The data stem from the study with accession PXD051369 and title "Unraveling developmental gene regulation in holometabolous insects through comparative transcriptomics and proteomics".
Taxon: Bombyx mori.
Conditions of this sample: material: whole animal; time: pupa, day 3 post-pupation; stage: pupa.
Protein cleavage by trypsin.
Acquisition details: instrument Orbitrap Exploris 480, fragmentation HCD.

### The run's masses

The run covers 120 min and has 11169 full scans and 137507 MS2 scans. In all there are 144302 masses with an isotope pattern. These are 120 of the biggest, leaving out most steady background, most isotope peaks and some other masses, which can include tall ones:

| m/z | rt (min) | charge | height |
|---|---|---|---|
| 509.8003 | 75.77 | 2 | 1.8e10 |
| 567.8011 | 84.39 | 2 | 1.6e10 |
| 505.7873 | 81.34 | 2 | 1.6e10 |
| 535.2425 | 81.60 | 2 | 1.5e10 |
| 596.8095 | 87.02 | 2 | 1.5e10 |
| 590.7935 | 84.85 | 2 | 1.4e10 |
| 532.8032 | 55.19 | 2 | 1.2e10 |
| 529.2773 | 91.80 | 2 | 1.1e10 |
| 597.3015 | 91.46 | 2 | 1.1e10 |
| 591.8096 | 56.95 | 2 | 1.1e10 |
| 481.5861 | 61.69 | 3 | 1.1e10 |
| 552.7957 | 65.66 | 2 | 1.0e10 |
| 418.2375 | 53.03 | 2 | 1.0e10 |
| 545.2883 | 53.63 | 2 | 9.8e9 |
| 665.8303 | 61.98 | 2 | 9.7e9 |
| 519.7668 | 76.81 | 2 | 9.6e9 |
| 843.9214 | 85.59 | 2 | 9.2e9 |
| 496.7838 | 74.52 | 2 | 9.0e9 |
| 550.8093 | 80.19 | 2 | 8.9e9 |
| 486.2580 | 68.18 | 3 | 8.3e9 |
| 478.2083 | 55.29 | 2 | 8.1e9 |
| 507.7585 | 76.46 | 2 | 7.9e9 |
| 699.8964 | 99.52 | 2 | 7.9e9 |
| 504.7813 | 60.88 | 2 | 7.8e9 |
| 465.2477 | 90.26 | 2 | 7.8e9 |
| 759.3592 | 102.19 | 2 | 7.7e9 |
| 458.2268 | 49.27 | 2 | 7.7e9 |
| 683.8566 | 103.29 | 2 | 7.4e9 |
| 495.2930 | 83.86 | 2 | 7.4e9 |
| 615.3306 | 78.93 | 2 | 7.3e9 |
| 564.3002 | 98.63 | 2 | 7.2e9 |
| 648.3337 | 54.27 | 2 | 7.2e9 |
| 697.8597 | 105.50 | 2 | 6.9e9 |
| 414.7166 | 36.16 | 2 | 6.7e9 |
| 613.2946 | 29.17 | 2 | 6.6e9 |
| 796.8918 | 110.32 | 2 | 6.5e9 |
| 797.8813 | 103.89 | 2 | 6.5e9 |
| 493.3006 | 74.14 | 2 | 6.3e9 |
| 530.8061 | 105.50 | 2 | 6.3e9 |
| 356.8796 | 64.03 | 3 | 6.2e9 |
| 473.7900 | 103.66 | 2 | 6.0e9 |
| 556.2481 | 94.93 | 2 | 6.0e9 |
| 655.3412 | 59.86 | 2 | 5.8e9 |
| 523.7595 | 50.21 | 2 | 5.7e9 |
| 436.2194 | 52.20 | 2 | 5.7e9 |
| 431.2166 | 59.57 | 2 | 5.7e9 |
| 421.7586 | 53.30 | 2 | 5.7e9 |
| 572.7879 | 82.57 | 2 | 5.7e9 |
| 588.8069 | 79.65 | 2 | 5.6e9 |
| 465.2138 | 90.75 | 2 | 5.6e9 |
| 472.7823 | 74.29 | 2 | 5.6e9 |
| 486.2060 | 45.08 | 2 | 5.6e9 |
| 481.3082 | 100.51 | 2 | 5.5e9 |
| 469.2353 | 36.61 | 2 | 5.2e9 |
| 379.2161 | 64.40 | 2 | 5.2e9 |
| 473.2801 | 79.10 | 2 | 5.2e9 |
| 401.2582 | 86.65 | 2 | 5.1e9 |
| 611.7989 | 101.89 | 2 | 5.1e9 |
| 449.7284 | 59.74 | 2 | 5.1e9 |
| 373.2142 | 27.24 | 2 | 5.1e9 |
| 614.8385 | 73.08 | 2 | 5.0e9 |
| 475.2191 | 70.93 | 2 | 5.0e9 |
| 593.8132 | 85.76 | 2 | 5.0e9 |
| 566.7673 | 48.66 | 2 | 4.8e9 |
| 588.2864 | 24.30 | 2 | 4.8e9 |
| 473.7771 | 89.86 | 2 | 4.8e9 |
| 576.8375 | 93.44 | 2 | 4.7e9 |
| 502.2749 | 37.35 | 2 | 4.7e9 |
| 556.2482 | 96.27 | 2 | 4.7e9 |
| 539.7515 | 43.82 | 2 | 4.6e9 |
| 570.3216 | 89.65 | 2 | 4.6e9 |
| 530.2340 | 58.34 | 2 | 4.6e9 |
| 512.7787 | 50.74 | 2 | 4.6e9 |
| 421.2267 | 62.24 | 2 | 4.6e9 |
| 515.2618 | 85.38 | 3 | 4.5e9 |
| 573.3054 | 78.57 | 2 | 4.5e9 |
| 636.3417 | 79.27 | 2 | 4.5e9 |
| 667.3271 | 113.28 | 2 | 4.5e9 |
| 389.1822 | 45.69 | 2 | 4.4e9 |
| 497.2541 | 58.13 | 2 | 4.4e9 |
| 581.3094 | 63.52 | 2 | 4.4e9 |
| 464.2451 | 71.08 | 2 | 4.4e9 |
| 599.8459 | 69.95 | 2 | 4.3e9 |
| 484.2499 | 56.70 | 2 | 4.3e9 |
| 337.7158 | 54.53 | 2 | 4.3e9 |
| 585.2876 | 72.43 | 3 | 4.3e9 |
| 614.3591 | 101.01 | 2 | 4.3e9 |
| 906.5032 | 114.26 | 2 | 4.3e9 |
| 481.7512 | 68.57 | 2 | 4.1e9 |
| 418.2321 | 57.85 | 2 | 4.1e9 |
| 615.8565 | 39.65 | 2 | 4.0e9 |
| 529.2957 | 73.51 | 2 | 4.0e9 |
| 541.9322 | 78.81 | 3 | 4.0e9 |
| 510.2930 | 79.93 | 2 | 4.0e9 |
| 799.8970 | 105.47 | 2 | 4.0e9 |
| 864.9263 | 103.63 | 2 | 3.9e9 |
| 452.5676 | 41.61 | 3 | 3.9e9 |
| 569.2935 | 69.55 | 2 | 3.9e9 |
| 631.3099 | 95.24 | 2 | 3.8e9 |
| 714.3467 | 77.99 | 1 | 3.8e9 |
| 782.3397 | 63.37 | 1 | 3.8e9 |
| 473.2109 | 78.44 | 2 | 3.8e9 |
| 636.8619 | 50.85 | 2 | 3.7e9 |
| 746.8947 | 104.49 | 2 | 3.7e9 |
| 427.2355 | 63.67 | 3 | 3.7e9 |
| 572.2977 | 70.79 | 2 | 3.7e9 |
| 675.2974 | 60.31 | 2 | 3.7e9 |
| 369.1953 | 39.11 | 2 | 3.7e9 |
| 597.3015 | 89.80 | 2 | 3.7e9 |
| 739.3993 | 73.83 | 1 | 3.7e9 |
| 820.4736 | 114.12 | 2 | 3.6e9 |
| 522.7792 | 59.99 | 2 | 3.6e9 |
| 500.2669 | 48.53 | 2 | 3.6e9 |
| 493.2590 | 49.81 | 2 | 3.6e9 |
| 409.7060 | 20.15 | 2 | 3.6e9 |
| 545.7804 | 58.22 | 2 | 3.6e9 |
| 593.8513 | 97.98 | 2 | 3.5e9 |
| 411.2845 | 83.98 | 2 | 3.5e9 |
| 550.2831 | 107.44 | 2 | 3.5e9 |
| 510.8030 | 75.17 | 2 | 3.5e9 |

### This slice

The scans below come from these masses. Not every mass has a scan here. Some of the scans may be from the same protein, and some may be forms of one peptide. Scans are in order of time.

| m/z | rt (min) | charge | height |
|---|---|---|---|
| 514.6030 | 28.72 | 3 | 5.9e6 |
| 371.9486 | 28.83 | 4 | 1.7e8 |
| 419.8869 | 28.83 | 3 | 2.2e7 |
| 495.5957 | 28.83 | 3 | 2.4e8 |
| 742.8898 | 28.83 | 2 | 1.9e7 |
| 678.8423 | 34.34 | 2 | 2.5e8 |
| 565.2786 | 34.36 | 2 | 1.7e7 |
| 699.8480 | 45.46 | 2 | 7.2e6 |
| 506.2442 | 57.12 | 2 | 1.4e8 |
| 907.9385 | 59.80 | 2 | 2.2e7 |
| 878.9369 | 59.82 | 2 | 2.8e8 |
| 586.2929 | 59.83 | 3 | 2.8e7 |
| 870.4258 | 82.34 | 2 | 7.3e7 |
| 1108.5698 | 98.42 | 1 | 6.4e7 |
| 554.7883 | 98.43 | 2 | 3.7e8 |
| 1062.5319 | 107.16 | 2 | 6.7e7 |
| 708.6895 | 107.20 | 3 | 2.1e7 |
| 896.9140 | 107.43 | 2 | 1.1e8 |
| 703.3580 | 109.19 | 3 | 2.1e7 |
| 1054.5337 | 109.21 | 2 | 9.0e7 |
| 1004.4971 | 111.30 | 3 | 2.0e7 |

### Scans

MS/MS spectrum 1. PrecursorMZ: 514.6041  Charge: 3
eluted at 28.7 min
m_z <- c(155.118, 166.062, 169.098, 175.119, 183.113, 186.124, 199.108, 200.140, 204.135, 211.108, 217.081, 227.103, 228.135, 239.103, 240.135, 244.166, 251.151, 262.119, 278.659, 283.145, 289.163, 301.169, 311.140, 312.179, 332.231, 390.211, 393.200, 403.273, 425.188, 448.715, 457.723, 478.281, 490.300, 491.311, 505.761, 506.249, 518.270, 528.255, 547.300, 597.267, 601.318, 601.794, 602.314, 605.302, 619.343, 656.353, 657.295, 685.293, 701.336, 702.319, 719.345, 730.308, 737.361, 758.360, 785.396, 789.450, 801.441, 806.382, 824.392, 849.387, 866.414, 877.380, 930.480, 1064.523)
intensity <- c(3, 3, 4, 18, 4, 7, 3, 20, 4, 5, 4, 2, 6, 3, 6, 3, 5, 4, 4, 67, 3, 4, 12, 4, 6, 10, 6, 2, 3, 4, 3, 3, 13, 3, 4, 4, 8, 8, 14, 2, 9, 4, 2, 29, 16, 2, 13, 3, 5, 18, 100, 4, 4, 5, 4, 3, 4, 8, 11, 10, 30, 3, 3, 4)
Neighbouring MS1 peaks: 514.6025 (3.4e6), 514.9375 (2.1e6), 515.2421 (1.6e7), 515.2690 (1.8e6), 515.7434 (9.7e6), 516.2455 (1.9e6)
Leading candidate: NIIHGSDSVESAKK(cam)
Confidence: low, 45%
Other possibilities: NIIHGSDSVESAK(cam)K, very low, 30%
From: Nucleoside diphosphate kinase (100101186, Q1HPI5), if the peptide is right
Assignments (top candidate):
y1-H2O 186.124
a2 200.140
y1 204.135
b2-NH3 211.108
int ES 217.081
b2 228.135
int IH 251.151
y5-H2O(2+) 301.169
y2 332.231
b4 478.281
y4 490.300
b5-NH3 518.270
y5-NH3 602.314
b6-NH3 605.302
y5 619.343
b7-H2O 719.345
b7 737.361
b8-H2O 806.382
b8 824.392
y10 1064.523

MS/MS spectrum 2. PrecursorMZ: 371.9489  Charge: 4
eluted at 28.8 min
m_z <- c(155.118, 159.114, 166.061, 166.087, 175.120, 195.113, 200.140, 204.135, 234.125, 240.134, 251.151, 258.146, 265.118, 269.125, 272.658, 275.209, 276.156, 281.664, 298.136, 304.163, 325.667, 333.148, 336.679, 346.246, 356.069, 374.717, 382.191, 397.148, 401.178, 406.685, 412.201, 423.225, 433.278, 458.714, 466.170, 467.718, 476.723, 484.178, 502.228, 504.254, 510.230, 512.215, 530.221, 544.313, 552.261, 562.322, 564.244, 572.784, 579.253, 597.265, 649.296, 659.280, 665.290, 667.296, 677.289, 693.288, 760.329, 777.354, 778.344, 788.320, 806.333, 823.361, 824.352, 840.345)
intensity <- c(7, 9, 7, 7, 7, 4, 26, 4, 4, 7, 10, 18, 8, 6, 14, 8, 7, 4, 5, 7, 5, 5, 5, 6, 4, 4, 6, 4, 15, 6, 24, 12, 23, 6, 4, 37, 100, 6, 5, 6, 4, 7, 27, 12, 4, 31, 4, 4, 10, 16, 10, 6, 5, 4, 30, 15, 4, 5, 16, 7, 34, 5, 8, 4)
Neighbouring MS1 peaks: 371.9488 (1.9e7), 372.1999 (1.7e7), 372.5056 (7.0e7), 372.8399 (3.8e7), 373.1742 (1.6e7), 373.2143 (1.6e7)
Leading candidate: NIIHGSDSVESAKK
Confidence: very high, 99%
From: Nucleoside diphosphate kinase (100101186, Q1HPI5)
Assignments:
a2 200.140
y5-H2O(2+) 272.658
y2 275.209
y5(2+) 281.664
y3 346.246
y7(2+) 374.717
y11(3+) 382.191
int HGSD 397.148
y8-H2O(2+) 423.225
y4 433.278
y10(2+) 504.254
y5-H2O 544.313
y5 562.322
y11(2+) 572.784

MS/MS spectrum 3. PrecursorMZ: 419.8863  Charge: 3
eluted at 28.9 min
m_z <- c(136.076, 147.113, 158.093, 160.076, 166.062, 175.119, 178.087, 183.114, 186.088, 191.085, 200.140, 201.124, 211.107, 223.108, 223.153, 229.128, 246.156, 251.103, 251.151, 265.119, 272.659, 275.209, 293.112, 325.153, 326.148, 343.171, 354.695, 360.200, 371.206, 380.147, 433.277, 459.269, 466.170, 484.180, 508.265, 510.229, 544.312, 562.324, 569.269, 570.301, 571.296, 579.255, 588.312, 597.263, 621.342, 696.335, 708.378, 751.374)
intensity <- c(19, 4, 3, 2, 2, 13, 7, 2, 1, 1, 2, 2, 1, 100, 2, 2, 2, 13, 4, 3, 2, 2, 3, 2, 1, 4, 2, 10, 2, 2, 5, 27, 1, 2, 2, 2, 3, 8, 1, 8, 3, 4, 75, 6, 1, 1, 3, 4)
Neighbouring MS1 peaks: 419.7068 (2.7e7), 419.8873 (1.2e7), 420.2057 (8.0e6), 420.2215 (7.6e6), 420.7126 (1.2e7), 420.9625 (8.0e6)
Compared with scan 2, this peptide measures about 227.13 Da lighter. The two peak together, so the shorter may have broken off the longer in the ion source. The peaks in common include scan 2's y2, y4 and y5.
Leading candidate: IHGSDSVESAKK
Confidence: high, 90%
From: Nucleoside diphosphate kinase (100101186, Q1HPI5)
Assignments:
y1 147.113
a2 223.153
b2 251.151
y5-H2O(2+) 272.659
y2 275.209
y4 433.277
b5 510.229
y5-H2O 544.312
y5 562.324
a6 569.269
b6-H2O 579.255
b6 597.263
b7 696.335

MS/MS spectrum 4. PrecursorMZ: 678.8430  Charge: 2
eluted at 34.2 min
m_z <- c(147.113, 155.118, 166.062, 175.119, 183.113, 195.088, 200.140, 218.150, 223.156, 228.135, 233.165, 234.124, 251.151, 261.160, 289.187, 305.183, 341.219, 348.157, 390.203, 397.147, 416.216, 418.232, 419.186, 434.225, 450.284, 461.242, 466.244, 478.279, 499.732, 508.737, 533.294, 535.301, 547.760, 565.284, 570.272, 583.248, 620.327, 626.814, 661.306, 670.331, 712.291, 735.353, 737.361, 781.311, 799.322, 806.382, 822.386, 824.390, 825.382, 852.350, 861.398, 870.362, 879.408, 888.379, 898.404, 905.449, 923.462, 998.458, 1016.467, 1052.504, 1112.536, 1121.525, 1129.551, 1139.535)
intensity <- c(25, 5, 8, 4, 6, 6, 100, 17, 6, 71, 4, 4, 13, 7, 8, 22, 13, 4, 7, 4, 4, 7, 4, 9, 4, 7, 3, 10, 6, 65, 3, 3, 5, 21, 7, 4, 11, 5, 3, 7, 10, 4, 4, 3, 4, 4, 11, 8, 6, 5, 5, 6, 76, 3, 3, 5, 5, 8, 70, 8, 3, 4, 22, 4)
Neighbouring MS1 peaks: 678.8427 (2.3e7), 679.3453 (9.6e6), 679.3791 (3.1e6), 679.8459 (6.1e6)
Relative to scan 2, the neutral mass is about 128.10 Da lighter. Moved by the same mass, divided by the ion's charge: that scan's y2 to 147.113 (y1 here), y3 to 218.150 (y2 here), y4 to 305.183 (y3 here), y5 to 434.225 (y4 here), y11(2+) to 508.737 (y10(2+) here).
Leading candidate: NIIHGSDSVESAK
Confidence: very high, 99%
From: Nucleoside diphosphate kinase (100101186, Q1HPI5)
Assignments:
y1 147.113
int HG 195.088
a2 200.140
y2 218.150
int IH-CO 223.156
b2 228.135
int IH 251.151
y3 305.183
b3 341.219
int HGSD 397.147
y4-H2O 416.216
y4 434.225
a4 450.284
b4 478.279
y10-H2O(2+) 499.732
y10(2+) 508.737
y5 533.294
b5 535.301
y11(2+) 565.284
b11(2+) 570.272
y6 620.327
precursor-NH3(2+) 670.331
y7 735.353
b7 737.361
b8-H2O 806.382
y8 822.386
b8 824.390
y9-H2O 861.398
y9 879.408
b9-H2O 905.449
b9 923.462
y10-H2O 998.458
y10 1016.467
b10 1052.504
b11-H2O 1121.525
y11 1129.551
b11 1139.535

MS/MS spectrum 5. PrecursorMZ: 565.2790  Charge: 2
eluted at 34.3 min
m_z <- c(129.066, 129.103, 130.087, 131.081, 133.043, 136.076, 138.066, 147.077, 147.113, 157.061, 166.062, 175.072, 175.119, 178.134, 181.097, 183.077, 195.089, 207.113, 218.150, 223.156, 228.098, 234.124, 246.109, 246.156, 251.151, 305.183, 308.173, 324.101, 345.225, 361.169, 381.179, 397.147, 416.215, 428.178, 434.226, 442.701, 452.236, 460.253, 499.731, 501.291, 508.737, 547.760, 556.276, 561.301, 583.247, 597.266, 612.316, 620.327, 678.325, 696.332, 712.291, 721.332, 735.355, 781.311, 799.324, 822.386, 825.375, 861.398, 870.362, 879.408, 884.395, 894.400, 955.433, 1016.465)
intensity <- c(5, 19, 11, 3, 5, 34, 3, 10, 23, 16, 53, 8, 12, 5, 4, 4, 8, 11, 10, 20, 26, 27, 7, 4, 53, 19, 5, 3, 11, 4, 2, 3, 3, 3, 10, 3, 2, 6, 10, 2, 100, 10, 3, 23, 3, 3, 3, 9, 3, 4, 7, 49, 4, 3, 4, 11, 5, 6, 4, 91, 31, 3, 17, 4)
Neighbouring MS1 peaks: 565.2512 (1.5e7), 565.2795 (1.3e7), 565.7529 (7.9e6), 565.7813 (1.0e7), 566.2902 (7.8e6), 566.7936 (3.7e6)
Relative to scan 3, the neutral mass is about 128.09 Da lighter. Shared peaks include scan 3's b2, b6, b7 and y1. Shifted by that mass: scan 3's y4 to 305.183 (y3 here), y5 to 434.226 (y4 here).
Leading candidate: IHGSDSVESAK
Confidence: very high, 99%
From: Nucleoside diphosphate kinase (100101186, Q1HPI5)
Assignments:
y1-H2O 129.103
y1-NH3 130.087
y1 147.113
int HG 195.089
y2 218.150
a2 223.156
b2 251.151
y3 305.183
b3 308.173
int HGSD 397.147
y4-H2O 416.215
y4 434.226
y10-H2O(2+) 499.731
y10(2+) 508.737
precursor-H2O(2+) 556.276
b6 597.266
y6 620.327
b7-H2O 678.325
b7 696.332
y7 735.355
y8 822.386
b8 825.375
y9-H2O 861.398
y9 879.408
b9-H2O 894.400
y10 1016.465

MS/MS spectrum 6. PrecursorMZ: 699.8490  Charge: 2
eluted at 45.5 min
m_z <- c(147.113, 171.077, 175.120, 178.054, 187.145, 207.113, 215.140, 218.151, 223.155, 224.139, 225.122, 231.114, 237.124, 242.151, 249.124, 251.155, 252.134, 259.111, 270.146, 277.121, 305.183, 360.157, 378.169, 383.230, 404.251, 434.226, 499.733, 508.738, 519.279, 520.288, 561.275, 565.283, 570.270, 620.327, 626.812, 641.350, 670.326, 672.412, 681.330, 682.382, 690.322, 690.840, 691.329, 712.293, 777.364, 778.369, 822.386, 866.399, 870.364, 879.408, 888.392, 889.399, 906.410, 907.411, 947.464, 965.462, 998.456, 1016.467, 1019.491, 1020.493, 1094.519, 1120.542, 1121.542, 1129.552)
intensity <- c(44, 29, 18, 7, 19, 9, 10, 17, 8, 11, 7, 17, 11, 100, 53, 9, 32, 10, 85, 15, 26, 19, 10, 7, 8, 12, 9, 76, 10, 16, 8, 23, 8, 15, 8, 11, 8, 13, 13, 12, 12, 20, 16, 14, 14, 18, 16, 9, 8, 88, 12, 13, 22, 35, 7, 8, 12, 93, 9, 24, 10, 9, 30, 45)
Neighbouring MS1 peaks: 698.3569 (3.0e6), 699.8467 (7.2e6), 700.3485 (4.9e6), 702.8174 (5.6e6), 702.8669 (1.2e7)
Compared with scan 4, the neutral mass is about 42.01 Da heavier. Shared peaks include that scan's y4, y6, y8, y9, y10, y10(2+), y11 and y11(2+). Shifted by that mass: that scan's b2 to 270.146, b3 to 383.230, b4 to 520.288, b8 to 866.399, b10 to 1094.519.
Leading candidate: (ac)-NIIHGSDSVESAK
Confidence: moderate, 80%
From: Nucleoside diphosphate kinase (100101186, Q1HPI5), if the peptide is right
Assignments:
y1 147.113
y2 218.151
a2 242.151
b2-H2O 252.134
b2 270.146
y3 305.183
b3 383.230
y4 434.226
y10-H2O(2+) 499.733
y10(2+) 508.738
b4 520.288
y11(2+) 565.283
y6 620.327
precursor-H2O(2+) 690.840
precursor-NH3(2+) 691.329
y8 822.386
b8 866.399
y9 879.408
b9-H2O 947.464
y10-H2O 998.456
y10 1016.467
b10 1094.519
y11 1129.552

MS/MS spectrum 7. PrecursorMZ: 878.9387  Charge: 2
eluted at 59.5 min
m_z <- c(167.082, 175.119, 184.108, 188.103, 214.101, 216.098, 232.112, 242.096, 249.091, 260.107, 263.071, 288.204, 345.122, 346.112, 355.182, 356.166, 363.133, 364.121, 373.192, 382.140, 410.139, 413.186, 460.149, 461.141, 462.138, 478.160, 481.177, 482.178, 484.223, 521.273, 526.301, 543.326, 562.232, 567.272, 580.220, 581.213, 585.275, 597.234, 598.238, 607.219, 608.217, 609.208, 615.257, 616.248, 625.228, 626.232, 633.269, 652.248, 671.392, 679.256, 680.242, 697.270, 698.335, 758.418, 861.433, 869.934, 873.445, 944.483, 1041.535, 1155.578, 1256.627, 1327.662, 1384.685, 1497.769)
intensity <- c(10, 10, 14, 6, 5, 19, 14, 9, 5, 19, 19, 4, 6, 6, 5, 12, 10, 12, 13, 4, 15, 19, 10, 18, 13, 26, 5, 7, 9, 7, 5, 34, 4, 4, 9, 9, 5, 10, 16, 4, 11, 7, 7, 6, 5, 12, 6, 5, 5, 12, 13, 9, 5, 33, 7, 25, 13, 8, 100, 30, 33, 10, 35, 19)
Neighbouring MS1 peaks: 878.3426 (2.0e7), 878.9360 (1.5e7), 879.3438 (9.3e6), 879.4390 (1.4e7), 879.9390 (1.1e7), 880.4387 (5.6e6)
Leading candidate: QMLGATNPADSQPGTIR
Confidence: very high, 99%
From: Nucleoside diphosphate kinase (100101186, Q1HPI5)
Assignments:
y1 175.119
int TN-CO 188.103
int TN 216.098
a2 232.112
b2-H2O 242.096
b2 260.107
y2 288.204
b3-H2O 355.182
b3-NH3 356.166
b3 373.192
b4-NH3 413.186
b5-NH3 484.223
y10(2+) 521.273
y5-NH3 526.301
y5 543.326
b6-NH3 585.275
y6 671.392
b7-H2O 698.335
y7 758.418
precursor-H2O(2+) 869.934
y8 873.445
y9 944.483
y10 1041.535
y11 1155.578
y12 1256.627
y13 1327.662
y14 1384.685
y15 1497.769

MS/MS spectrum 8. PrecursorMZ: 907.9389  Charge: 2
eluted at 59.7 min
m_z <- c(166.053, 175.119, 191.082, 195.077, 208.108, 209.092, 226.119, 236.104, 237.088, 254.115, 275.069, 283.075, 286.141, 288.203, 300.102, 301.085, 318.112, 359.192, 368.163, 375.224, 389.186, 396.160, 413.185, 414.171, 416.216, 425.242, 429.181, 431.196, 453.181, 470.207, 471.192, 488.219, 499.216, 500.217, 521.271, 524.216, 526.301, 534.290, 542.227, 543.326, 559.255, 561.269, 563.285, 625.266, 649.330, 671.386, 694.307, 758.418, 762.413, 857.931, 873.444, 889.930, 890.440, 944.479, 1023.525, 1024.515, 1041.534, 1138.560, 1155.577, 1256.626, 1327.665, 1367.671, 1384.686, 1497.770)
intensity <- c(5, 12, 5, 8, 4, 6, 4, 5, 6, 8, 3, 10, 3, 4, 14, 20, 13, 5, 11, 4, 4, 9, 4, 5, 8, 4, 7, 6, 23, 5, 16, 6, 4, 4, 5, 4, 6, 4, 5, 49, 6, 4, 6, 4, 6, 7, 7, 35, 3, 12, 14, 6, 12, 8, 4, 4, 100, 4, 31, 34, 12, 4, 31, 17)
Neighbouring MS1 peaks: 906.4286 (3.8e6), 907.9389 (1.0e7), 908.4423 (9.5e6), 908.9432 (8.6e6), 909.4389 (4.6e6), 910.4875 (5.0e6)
Leading candidate: (ac)-QM(ox)LGATNPADSQPGTIR
Confidence: low, 50%
From: Nucleoside diphosphate kinase (100101186, Q1HPI5), if the peptide is right
Assignments:
y1 175.119
int QP 226.119
b2-CH4SO 254.115
y2 288.203
b2-H2O 300.102
b2-NH3 301.085
b2 318.112
int M(ox)LGA 389.186
b3-H2O 413.185
b3-NH3 414.171
b3 431.196
b4-H2O 470.207
b4-NH3 471.192
b4 488.219
int PADSQ 499.216
y10(2+) 521.271
y5-NH3 526.301
b5-NH3 542.227
y5 543.326
b5 559.255
y6 671.386
y7 758.418
y8 873.444
y9 944.479
y10-H2O 1023.525
y10-NH3 1024.515
y10 1041.534
y11-NH3 1138.560
y11 1155.577
y12 1256.626
y13 1327.665
y14 1384.686
y15 1497.770

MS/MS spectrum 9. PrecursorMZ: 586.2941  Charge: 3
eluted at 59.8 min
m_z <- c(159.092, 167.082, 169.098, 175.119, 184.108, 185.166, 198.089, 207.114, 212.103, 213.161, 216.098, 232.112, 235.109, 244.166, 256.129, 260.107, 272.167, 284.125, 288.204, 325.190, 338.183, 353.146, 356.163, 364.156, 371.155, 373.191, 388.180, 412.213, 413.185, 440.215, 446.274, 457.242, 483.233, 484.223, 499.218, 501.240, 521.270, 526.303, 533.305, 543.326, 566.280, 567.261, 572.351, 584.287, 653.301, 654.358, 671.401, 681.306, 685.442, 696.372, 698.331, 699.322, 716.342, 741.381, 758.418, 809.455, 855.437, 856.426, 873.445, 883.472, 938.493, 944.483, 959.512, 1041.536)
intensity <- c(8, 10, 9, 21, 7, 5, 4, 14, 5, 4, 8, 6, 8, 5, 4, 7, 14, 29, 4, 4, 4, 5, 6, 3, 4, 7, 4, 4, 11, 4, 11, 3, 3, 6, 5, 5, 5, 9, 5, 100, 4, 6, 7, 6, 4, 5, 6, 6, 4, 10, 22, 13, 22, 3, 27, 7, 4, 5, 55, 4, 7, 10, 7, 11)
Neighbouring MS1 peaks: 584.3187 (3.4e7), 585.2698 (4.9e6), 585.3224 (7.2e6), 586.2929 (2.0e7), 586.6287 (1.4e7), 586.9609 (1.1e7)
Same neutral mass as scan 7, in a different charge state and at about the same time. Recurring here: that scan's y1, y2, y5, y7, y8, y9, y10 and y10(2+).
Leading candidate: QMLGATNPADSQPGTIR
Confidence: very high, 99%
From: Nucleoside diphosphate kinase (100101186, Q1HPI5)
Assignments:
int PA 169.098
y1 175.119
int NP-CO 184.108
int TN-H2O 198.089
int NP 212.103
int TN 216.098
a2 232.112
int PGT 256.129
b2 260.107
y5(2+) 272.167
int PAD 284.125
y2 288.204
b3-NH3 356.163
int PADS 371.155
b3 373.191
b4-NH3 413.185
y4 446.274
b5-NH3 484.223
int PADSQ 499.218
y10(2+) 521.270
y5-NH3 526.303
y5 543.326
b6-H2O 584.287
y6-NH3 654.358
b7-H2O 698.331
b7 716.342
y7 758.418
y8-H2O 855.437
y8-NH3 856.426
y8 873.445
y9 944.483
y10 1041.536

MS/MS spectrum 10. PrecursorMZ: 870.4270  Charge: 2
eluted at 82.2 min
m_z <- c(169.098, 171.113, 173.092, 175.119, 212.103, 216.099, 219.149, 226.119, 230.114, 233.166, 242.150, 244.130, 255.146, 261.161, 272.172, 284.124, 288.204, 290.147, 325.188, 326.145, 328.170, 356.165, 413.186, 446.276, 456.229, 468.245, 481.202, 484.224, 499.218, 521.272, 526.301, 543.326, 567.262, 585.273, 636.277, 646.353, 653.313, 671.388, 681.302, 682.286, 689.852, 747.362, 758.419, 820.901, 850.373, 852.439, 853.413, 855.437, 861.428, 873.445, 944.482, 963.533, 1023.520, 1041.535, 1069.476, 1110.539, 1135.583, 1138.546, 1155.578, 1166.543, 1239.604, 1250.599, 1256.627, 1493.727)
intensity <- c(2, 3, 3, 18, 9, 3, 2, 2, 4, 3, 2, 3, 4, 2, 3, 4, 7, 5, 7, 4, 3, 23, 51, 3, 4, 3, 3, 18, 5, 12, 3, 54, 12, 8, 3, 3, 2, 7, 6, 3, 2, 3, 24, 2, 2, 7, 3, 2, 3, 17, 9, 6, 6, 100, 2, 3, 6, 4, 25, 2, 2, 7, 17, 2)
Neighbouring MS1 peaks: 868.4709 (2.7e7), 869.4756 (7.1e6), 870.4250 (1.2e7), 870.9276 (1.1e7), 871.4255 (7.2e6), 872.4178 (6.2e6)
Relative to scan 9, the neutral mass is about 17.02 Da lighter. Shared peaks include scan 9's y2, y4, y5, y7, y8, y9, y10 and y10(2+). Shifted by that mass: that scan's b3 to 356.165.
Leading candidate: (pyro)-QMLGATNPADSQPGTIR
Confidence: very high, 99%
From: Nucleoside diphosphate kinase (100101186, Q1HPI5)
Assignments:
int PA 169.098
int LG 171.113
int AT 173.092
y1 175.119
int NP 212.103
int TN 216.099
int QP 226.119
int GAT 230.114
int LGA 242.150
int PAD 284.124
y2 288.204
a3 328.170
b3 356.165
b4 413.186
y4 446.276
a5 456.229
b5 484.224
int PADSQ 499.218
y10(2+) 521.272
y5-NH3 526.301
y5 543.326
b6-H2O 567.262
b6 585.273
y6 671.388
b7-H2O 681.302
b7-NH3 682.286
y7 758.419
b9-NH3 850.373
y8-H2O 855.437
precursor-H2O(2+) 861.428
y8 873.445
y9 944.482
y10-H2O 1023.520
y10 1041.535
y11-NH3 1138.546
y11 1155.578
y12-NH3 1239.604
y12 1256.627

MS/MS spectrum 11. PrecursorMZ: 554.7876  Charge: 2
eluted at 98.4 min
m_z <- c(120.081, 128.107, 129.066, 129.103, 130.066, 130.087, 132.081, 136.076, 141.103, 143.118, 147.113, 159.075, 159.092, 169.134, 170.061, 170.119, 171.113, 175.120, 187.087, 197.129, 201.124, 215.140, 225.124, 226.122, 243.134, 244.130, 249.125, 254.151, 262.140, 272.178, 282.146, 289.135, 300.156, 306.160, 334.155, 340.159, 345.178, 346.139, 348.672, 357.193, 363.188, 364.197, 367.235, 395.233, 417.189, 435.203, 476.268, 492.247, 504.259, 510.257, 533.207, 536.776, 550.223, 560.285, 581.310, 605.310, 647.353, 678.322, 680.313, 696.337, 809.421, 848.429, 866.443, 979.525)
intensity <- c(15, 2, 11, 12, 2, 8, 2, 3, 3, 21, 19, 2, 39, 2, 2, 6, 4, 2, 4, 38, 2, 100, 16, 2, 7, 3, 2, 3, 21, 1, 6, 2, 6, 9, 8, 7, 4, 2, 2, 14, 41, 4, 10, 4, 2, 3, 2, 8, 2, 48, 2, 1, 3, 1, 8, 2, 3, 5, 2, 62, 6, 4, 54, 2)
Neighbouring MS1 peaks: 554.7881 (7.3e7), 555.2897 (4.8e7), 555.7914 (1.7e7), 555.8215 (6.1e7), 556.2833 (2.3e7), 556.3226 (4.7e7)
Leading candidate: EIGLWFTDK
Confidence: very high, 99%
From: Nucleoside diphosphate kinase (100101186, Q1HPI5)
Assignments:
imm. F 120.081
y1-H2O 129.103
y1-NH3 130.087
int IG-CO 143.118
y1 147.113
imm. W 159.092
int IG 171.113
a2 215.140
b2-H2O 225.124
b2 243.134
y2-H2O 244.130
int FT 249.125
y2 262.140
b3-H2O 282.146
b3 300.156
int WF-CO 306.160
int WF 334.155
y5-NH3(2+) 340.159
y3-H2O 345.178
y5(2+) 348.672
int GLW 357.193
y3 363.188
b4-H2O 395.233
int WFT 435.203
y4-H2O 492.247
int GLWF 504.259
y4 510.257
b5-H2O 581.310
y5-H2O 678.322
y5 696.337
y6 809.421
y7-H2O 848.429
y7 866.443
y8 979.525

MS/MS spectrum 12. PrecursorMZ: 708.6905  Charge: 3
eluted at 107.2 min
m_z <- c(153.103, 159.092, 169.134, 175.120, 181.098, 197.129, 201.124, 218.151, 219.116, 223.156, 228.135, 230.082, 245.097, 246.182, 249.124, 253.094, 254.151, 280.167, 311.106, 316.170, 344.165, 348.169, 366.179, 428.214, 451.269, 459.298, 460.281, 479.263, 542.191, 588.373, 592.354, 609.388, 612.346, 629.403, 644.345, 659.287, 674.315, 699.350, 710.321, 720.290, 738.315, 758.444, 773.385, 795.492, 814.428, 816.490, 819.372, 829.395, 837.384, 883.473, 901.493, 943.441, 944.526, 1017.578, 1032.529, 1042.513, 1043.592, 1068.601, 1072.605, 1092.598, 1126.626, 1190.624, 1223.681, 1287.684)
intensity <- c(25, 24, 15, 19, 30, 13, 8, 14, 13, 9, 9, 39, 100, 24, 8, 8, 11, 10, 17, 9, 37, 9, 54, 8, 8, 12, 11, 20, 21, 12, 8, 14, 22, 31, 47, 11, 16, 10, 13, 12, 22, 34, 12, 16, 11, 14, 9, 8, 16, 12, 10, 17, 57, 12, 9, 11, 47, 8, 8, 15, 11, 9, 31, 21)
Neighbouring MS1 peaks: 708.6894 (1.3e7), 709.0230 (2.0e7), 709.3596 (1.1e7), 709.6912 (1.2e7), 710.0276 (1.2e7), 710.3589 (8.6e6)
Leading candidate: YM(ox)SSGPVVPM(ox)VWEGLNVVK
Confidence: very high, 99%
From: Nucleoside diphosphate kinase (100101186, Q1HPI5)
Assignments:
imm. W 159.092
y2 246.182
int GPV 254.151
b2 311.106
int VPM(ox) 344.165
y4 459.298
b5 542.191
y11-CH4SO(2+) 612.346
y6 629.403
y11(2+) 644.345
int PM(ox)VWE 659.287
b7-CH4SO 674.315
a7 710.321
b7 738.315
y7 758.444
b8-CH4SO 773.385
b8-H2O 819.372
b8 837.384
y8 944.526
y9 1043.592
y10-CH4SO 1126.626
y10 1190.624
y11-CH4SO 1223.681
y11 1287.684

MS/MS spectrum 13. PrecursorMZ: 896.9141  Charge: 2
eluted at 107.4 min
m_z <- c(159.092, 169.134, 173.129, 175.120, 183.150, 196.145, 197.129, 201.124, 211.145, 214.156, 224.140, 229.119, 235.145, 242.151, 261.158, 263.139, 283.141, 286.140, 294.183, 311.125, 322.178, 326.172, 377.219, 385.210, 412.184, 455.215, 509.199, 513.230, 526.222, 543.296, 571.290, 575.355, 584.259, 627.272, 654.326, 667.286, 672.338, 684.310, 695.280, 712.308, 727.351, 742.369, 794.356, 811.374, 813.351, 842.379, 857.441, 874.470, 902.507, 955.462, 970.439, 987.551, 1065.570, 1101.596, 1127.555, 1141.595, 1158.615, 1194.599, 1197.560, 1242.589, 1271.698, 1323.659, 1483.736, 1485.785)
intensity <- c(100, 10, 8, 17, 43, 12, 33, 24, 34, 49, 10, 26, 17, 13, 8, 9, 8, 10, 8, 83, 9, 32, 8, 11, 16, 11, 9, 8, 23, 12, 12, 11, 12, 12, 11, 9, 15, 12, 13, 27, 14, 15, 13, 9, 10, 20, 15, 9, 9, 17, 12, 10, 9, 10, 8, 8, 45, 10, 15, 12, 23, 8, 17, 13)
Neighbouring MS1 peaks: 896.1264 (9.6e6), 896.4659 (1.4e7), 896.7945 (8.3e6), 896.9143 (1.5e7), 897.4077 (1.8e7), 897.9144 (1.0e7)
Leading candidate: EVVGWTPANENWVYE
Confidence: high, 90%
From: Nucleoside diphosphate kinase (100101186, Q1HPI5)
Assignments:
imm. W 159.092
a2 201.124
b2 229.119
int PAN 283.141
y2 311.125
b4 385.210
int PANE 412.184
a5 543.296
b5 571.290
b6-H2O 654.326
b6 672.338
int PANENW 712.308
b11 1197.560

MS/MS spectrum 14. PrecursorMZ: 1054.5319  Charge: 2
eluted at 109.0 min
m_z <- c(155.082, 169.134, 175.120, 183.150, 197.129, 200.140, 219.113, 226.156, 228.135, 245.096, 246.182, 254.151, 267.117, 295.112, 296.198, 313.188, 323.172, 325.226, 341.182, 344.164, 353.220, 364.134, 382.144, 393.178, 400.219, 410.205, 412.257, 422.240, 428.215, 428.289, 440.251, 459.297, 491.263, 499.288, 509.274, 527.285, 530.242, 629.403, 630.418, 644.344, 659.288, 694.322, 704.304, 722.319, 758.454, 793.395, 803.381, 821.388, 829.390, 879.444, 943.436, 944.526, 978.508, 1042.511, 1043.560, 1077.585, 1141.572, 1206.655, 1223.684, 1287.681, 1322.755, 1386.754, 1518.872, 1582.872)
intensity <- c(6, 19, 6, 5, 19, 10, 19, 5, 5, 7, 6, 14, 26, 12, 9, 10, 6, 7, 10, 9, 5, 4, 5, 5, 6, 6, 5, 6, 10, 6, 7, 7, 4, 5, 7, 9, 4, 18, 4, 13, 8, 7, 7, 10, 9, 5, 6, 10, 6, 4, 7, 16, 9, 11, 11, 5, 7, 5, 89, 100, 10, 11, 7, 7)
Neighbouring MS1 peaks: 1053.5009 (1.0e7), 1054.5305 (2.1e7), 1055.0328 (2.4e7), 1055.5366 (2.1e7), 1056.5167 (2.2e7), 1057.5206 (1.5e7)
Compared with scan 12, the neutral mass is about 16.00 Da lighter. Recurring here: scan 12's y2, y4, y6, y7, y8, y11 and y11(2+). Shifted by that mass: scan 12's b2 to 295.112, b7 to 722.319, b8 to 821.388.
Leading candidate: YMSSGPVVPM(ox)VWEGLNVVK
Confidence: very high, 99%
From: Nucleoside diphosphate kinase (100101186, Q1HPI5)
Assignments:
y2 246.182
int GPV 254.151
a2 267.117
b2 295.112
int PVV 296.198
int NVV 313.188
int SGPV 341.182
int VPM(ox) 344.164
int GPVV 353.220
b3-H2O 364.134
b3 382.144
y4 459.297
int PM(ox)VW 530.242
y6 629.403
y11(2+) 644.344
int PM(ox)VWE 659.288
a7 694.322
b7-H2O 704.304
b7 722.319
y7 758.454
a8 793.395
b8-H2O 803.381
b8 821.388
y8 944.526
y11-CH4SO 1223.684
y11 1287.681
y12-CH4SO 1322.755
y12 1386.754
y14-CH4SO 1518.872
y14 1582.872

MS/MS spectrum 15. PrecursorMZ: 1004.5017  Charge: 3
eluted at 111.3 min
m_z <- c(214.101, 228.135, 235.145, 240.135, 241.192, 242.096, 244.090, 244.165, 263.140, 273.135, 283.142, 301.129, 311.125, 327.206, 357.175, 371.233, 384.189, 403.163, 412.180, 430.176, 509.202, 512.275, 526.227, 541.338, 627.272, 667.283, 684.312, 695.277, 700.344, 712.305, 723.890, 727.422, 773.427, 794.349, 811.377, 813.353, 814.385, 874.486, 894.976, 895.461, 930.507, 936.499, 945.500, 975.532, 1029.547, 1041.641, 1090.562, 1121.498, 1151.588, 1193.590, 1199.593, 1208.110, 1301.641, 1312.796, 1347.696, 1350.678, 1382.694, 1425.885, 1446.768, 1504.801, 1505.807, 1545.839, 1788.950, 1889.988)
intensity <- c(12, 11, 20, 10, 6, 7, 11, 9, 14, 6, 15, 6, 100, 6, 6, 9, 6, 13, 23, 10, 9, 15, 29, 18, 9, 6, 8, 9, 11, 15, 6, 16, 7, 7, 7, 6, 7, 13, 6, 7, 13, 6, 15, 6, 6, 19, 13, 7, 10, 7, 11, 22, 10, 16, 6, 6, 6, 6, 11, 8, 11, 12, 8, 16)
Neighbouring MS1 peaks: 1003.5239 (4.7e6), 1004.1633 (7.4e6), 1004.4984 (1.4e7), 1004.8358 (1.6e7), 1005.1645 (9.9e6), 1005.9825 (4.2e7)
Leading candidate: KEIGLWFTDKEVVGWTPANENWVYE with an M+1 precursor
Confidence: high, 90%
From: Nucleoside diphosphate kinase (100101186, Q1HPI5)
Assignments:
int VY-CO 235.145
b2-H2O 240.135
int VY 263.140
int NW-CO 273.135
int PAN 283.142
int NW 301.129
y2 311.125
b3 371.233
int TPAN 384.189
int ENW 430.176
int PANEN 526.227
b5 541.338
int PANENW 712.305
b12(2+) 723.890
b6 727.422
b13(2+) 773.427
b7 874.486
b15(2+) 894.976
b16-H2O(2+) 936.499
b16(2+) 945.500
b8 975.532
b18(2+) 1029.547
b9 1090.562
y9 1121.498
b21-NH3(2+) 1199.593
b21(2+) 1208.110
b11 1347.696
b23(2+) 1350.678
b12 1446.768
b13 1545.839
b15 1788.950
b16 1889.988

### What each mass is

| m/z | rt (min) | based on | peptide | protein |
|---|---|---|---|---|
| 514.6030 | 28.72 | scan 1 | NIIHGSDSVESAKK(cam) (only a guess) | Nucleoside diphosphate kinase (Q1HPI5), if the peptide is right |
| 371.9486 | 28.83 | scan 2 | NIIHGSDSVESAKK | Nucleoside diphosphate kinase (Q1HPI5) |
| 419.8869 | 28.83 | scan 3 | IHGSDSVESAKK | Nucleoside diphosphate kinase (Q1HPI5) |
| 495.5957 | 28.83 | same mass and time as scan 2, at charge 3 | NIIHGSDSVESAKK | Nucleoside diphosphate kinase (Q1HPI5) |
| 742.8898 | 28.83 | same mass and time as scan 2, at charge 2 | NIIHGSDSVESAKK | Nucleoside diphosphate kinase (Q1HPI5) |
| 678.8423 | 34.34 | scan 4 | NIIHGSDSVESAK | Nucleoside diphosphate kinase (Q1HPI5) |
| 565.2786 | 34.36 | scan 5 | IHGSDSVESAK | Nucleoside diphosphate kinase (Q1HPI5) |
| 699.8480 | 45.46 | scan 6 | (ac)-NIIHGSDSVESAK (uncertain) | Nucleoside diphosphate kinase (Q1HPI5), if the peptide is right |
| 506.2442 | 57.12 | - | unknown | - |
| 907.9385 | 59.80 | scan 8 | (ac)-QM(ox)LGATNPADSQPGTIR (only a guess) | Nucleoside diphosphate kinase (Q1HPI5), if the peptide is right |
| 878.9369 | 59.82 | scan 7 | QMLGATNPADSQPGTIR | Nucleoside diphosphate kinase (Q1HPI5) |
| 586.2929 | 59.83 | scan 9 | QMLGATNPADSQPGTIR | Nucleoside diphosphate kinase (Q1HPI5) |
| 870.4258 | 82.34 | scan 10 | (pyro)-QMLGATNPADSQPGTIR | Nucleoside diphosphate kinase (Q1HPI5) |
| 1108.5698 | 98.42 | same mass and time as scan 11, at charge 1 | EIGLWFTDK | Nucleoside diphosphate kinase (Q1HPI5) |
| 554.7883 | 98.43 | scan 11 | EIGLWFTDK | Nucleoside diphosphate kinase (Q1HPI5) |
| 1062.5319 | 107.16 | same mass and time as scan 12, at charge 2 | YM(ox)SSGPVVPM(ox)VWEGLNVVK | Nucleoside diphosphate kinase (Q1HPI5) |
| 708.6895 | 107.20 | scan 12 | YM(ox)SSGPVVPM(ox)VWEGLNVVK | Nucleoside diphosphate kinase (Q1HPI5) |
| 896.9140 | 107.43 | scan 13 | EVVGWTPANENWVYE | Nucleoside diphosphate kinase (Q1HPI5) |
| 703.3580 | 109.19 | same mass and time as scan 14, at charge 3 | YMSSGPVVPM(ox)VWEGLNVVK | Nucleoside diphosphate kinase (Q1HPI5) |
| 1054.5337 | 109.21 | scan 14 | YMSSGPVVPM(ox)VWEGLNVVK | Nucleoside diphosphate kinase (Q1HPI5) |
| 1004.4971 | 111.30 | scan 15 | KEIGLWFTDKEVVGWTPANENWVYE with an M+1 precursor | Nucleoside diphosphate kinase (Q1HPI5) |

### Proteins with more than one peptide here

- Scans 2, 3, 4, 5, 7, 9, 10, 11, 12, 13, 14 and 15: 9 peptides of Nucleoside diphosphate kinase (100101186, Q1HPI5). These scans cover residues 69-87, 91-107 and 117-154 of its 154 residues. Scans 1, 6 and 8 may belong here too.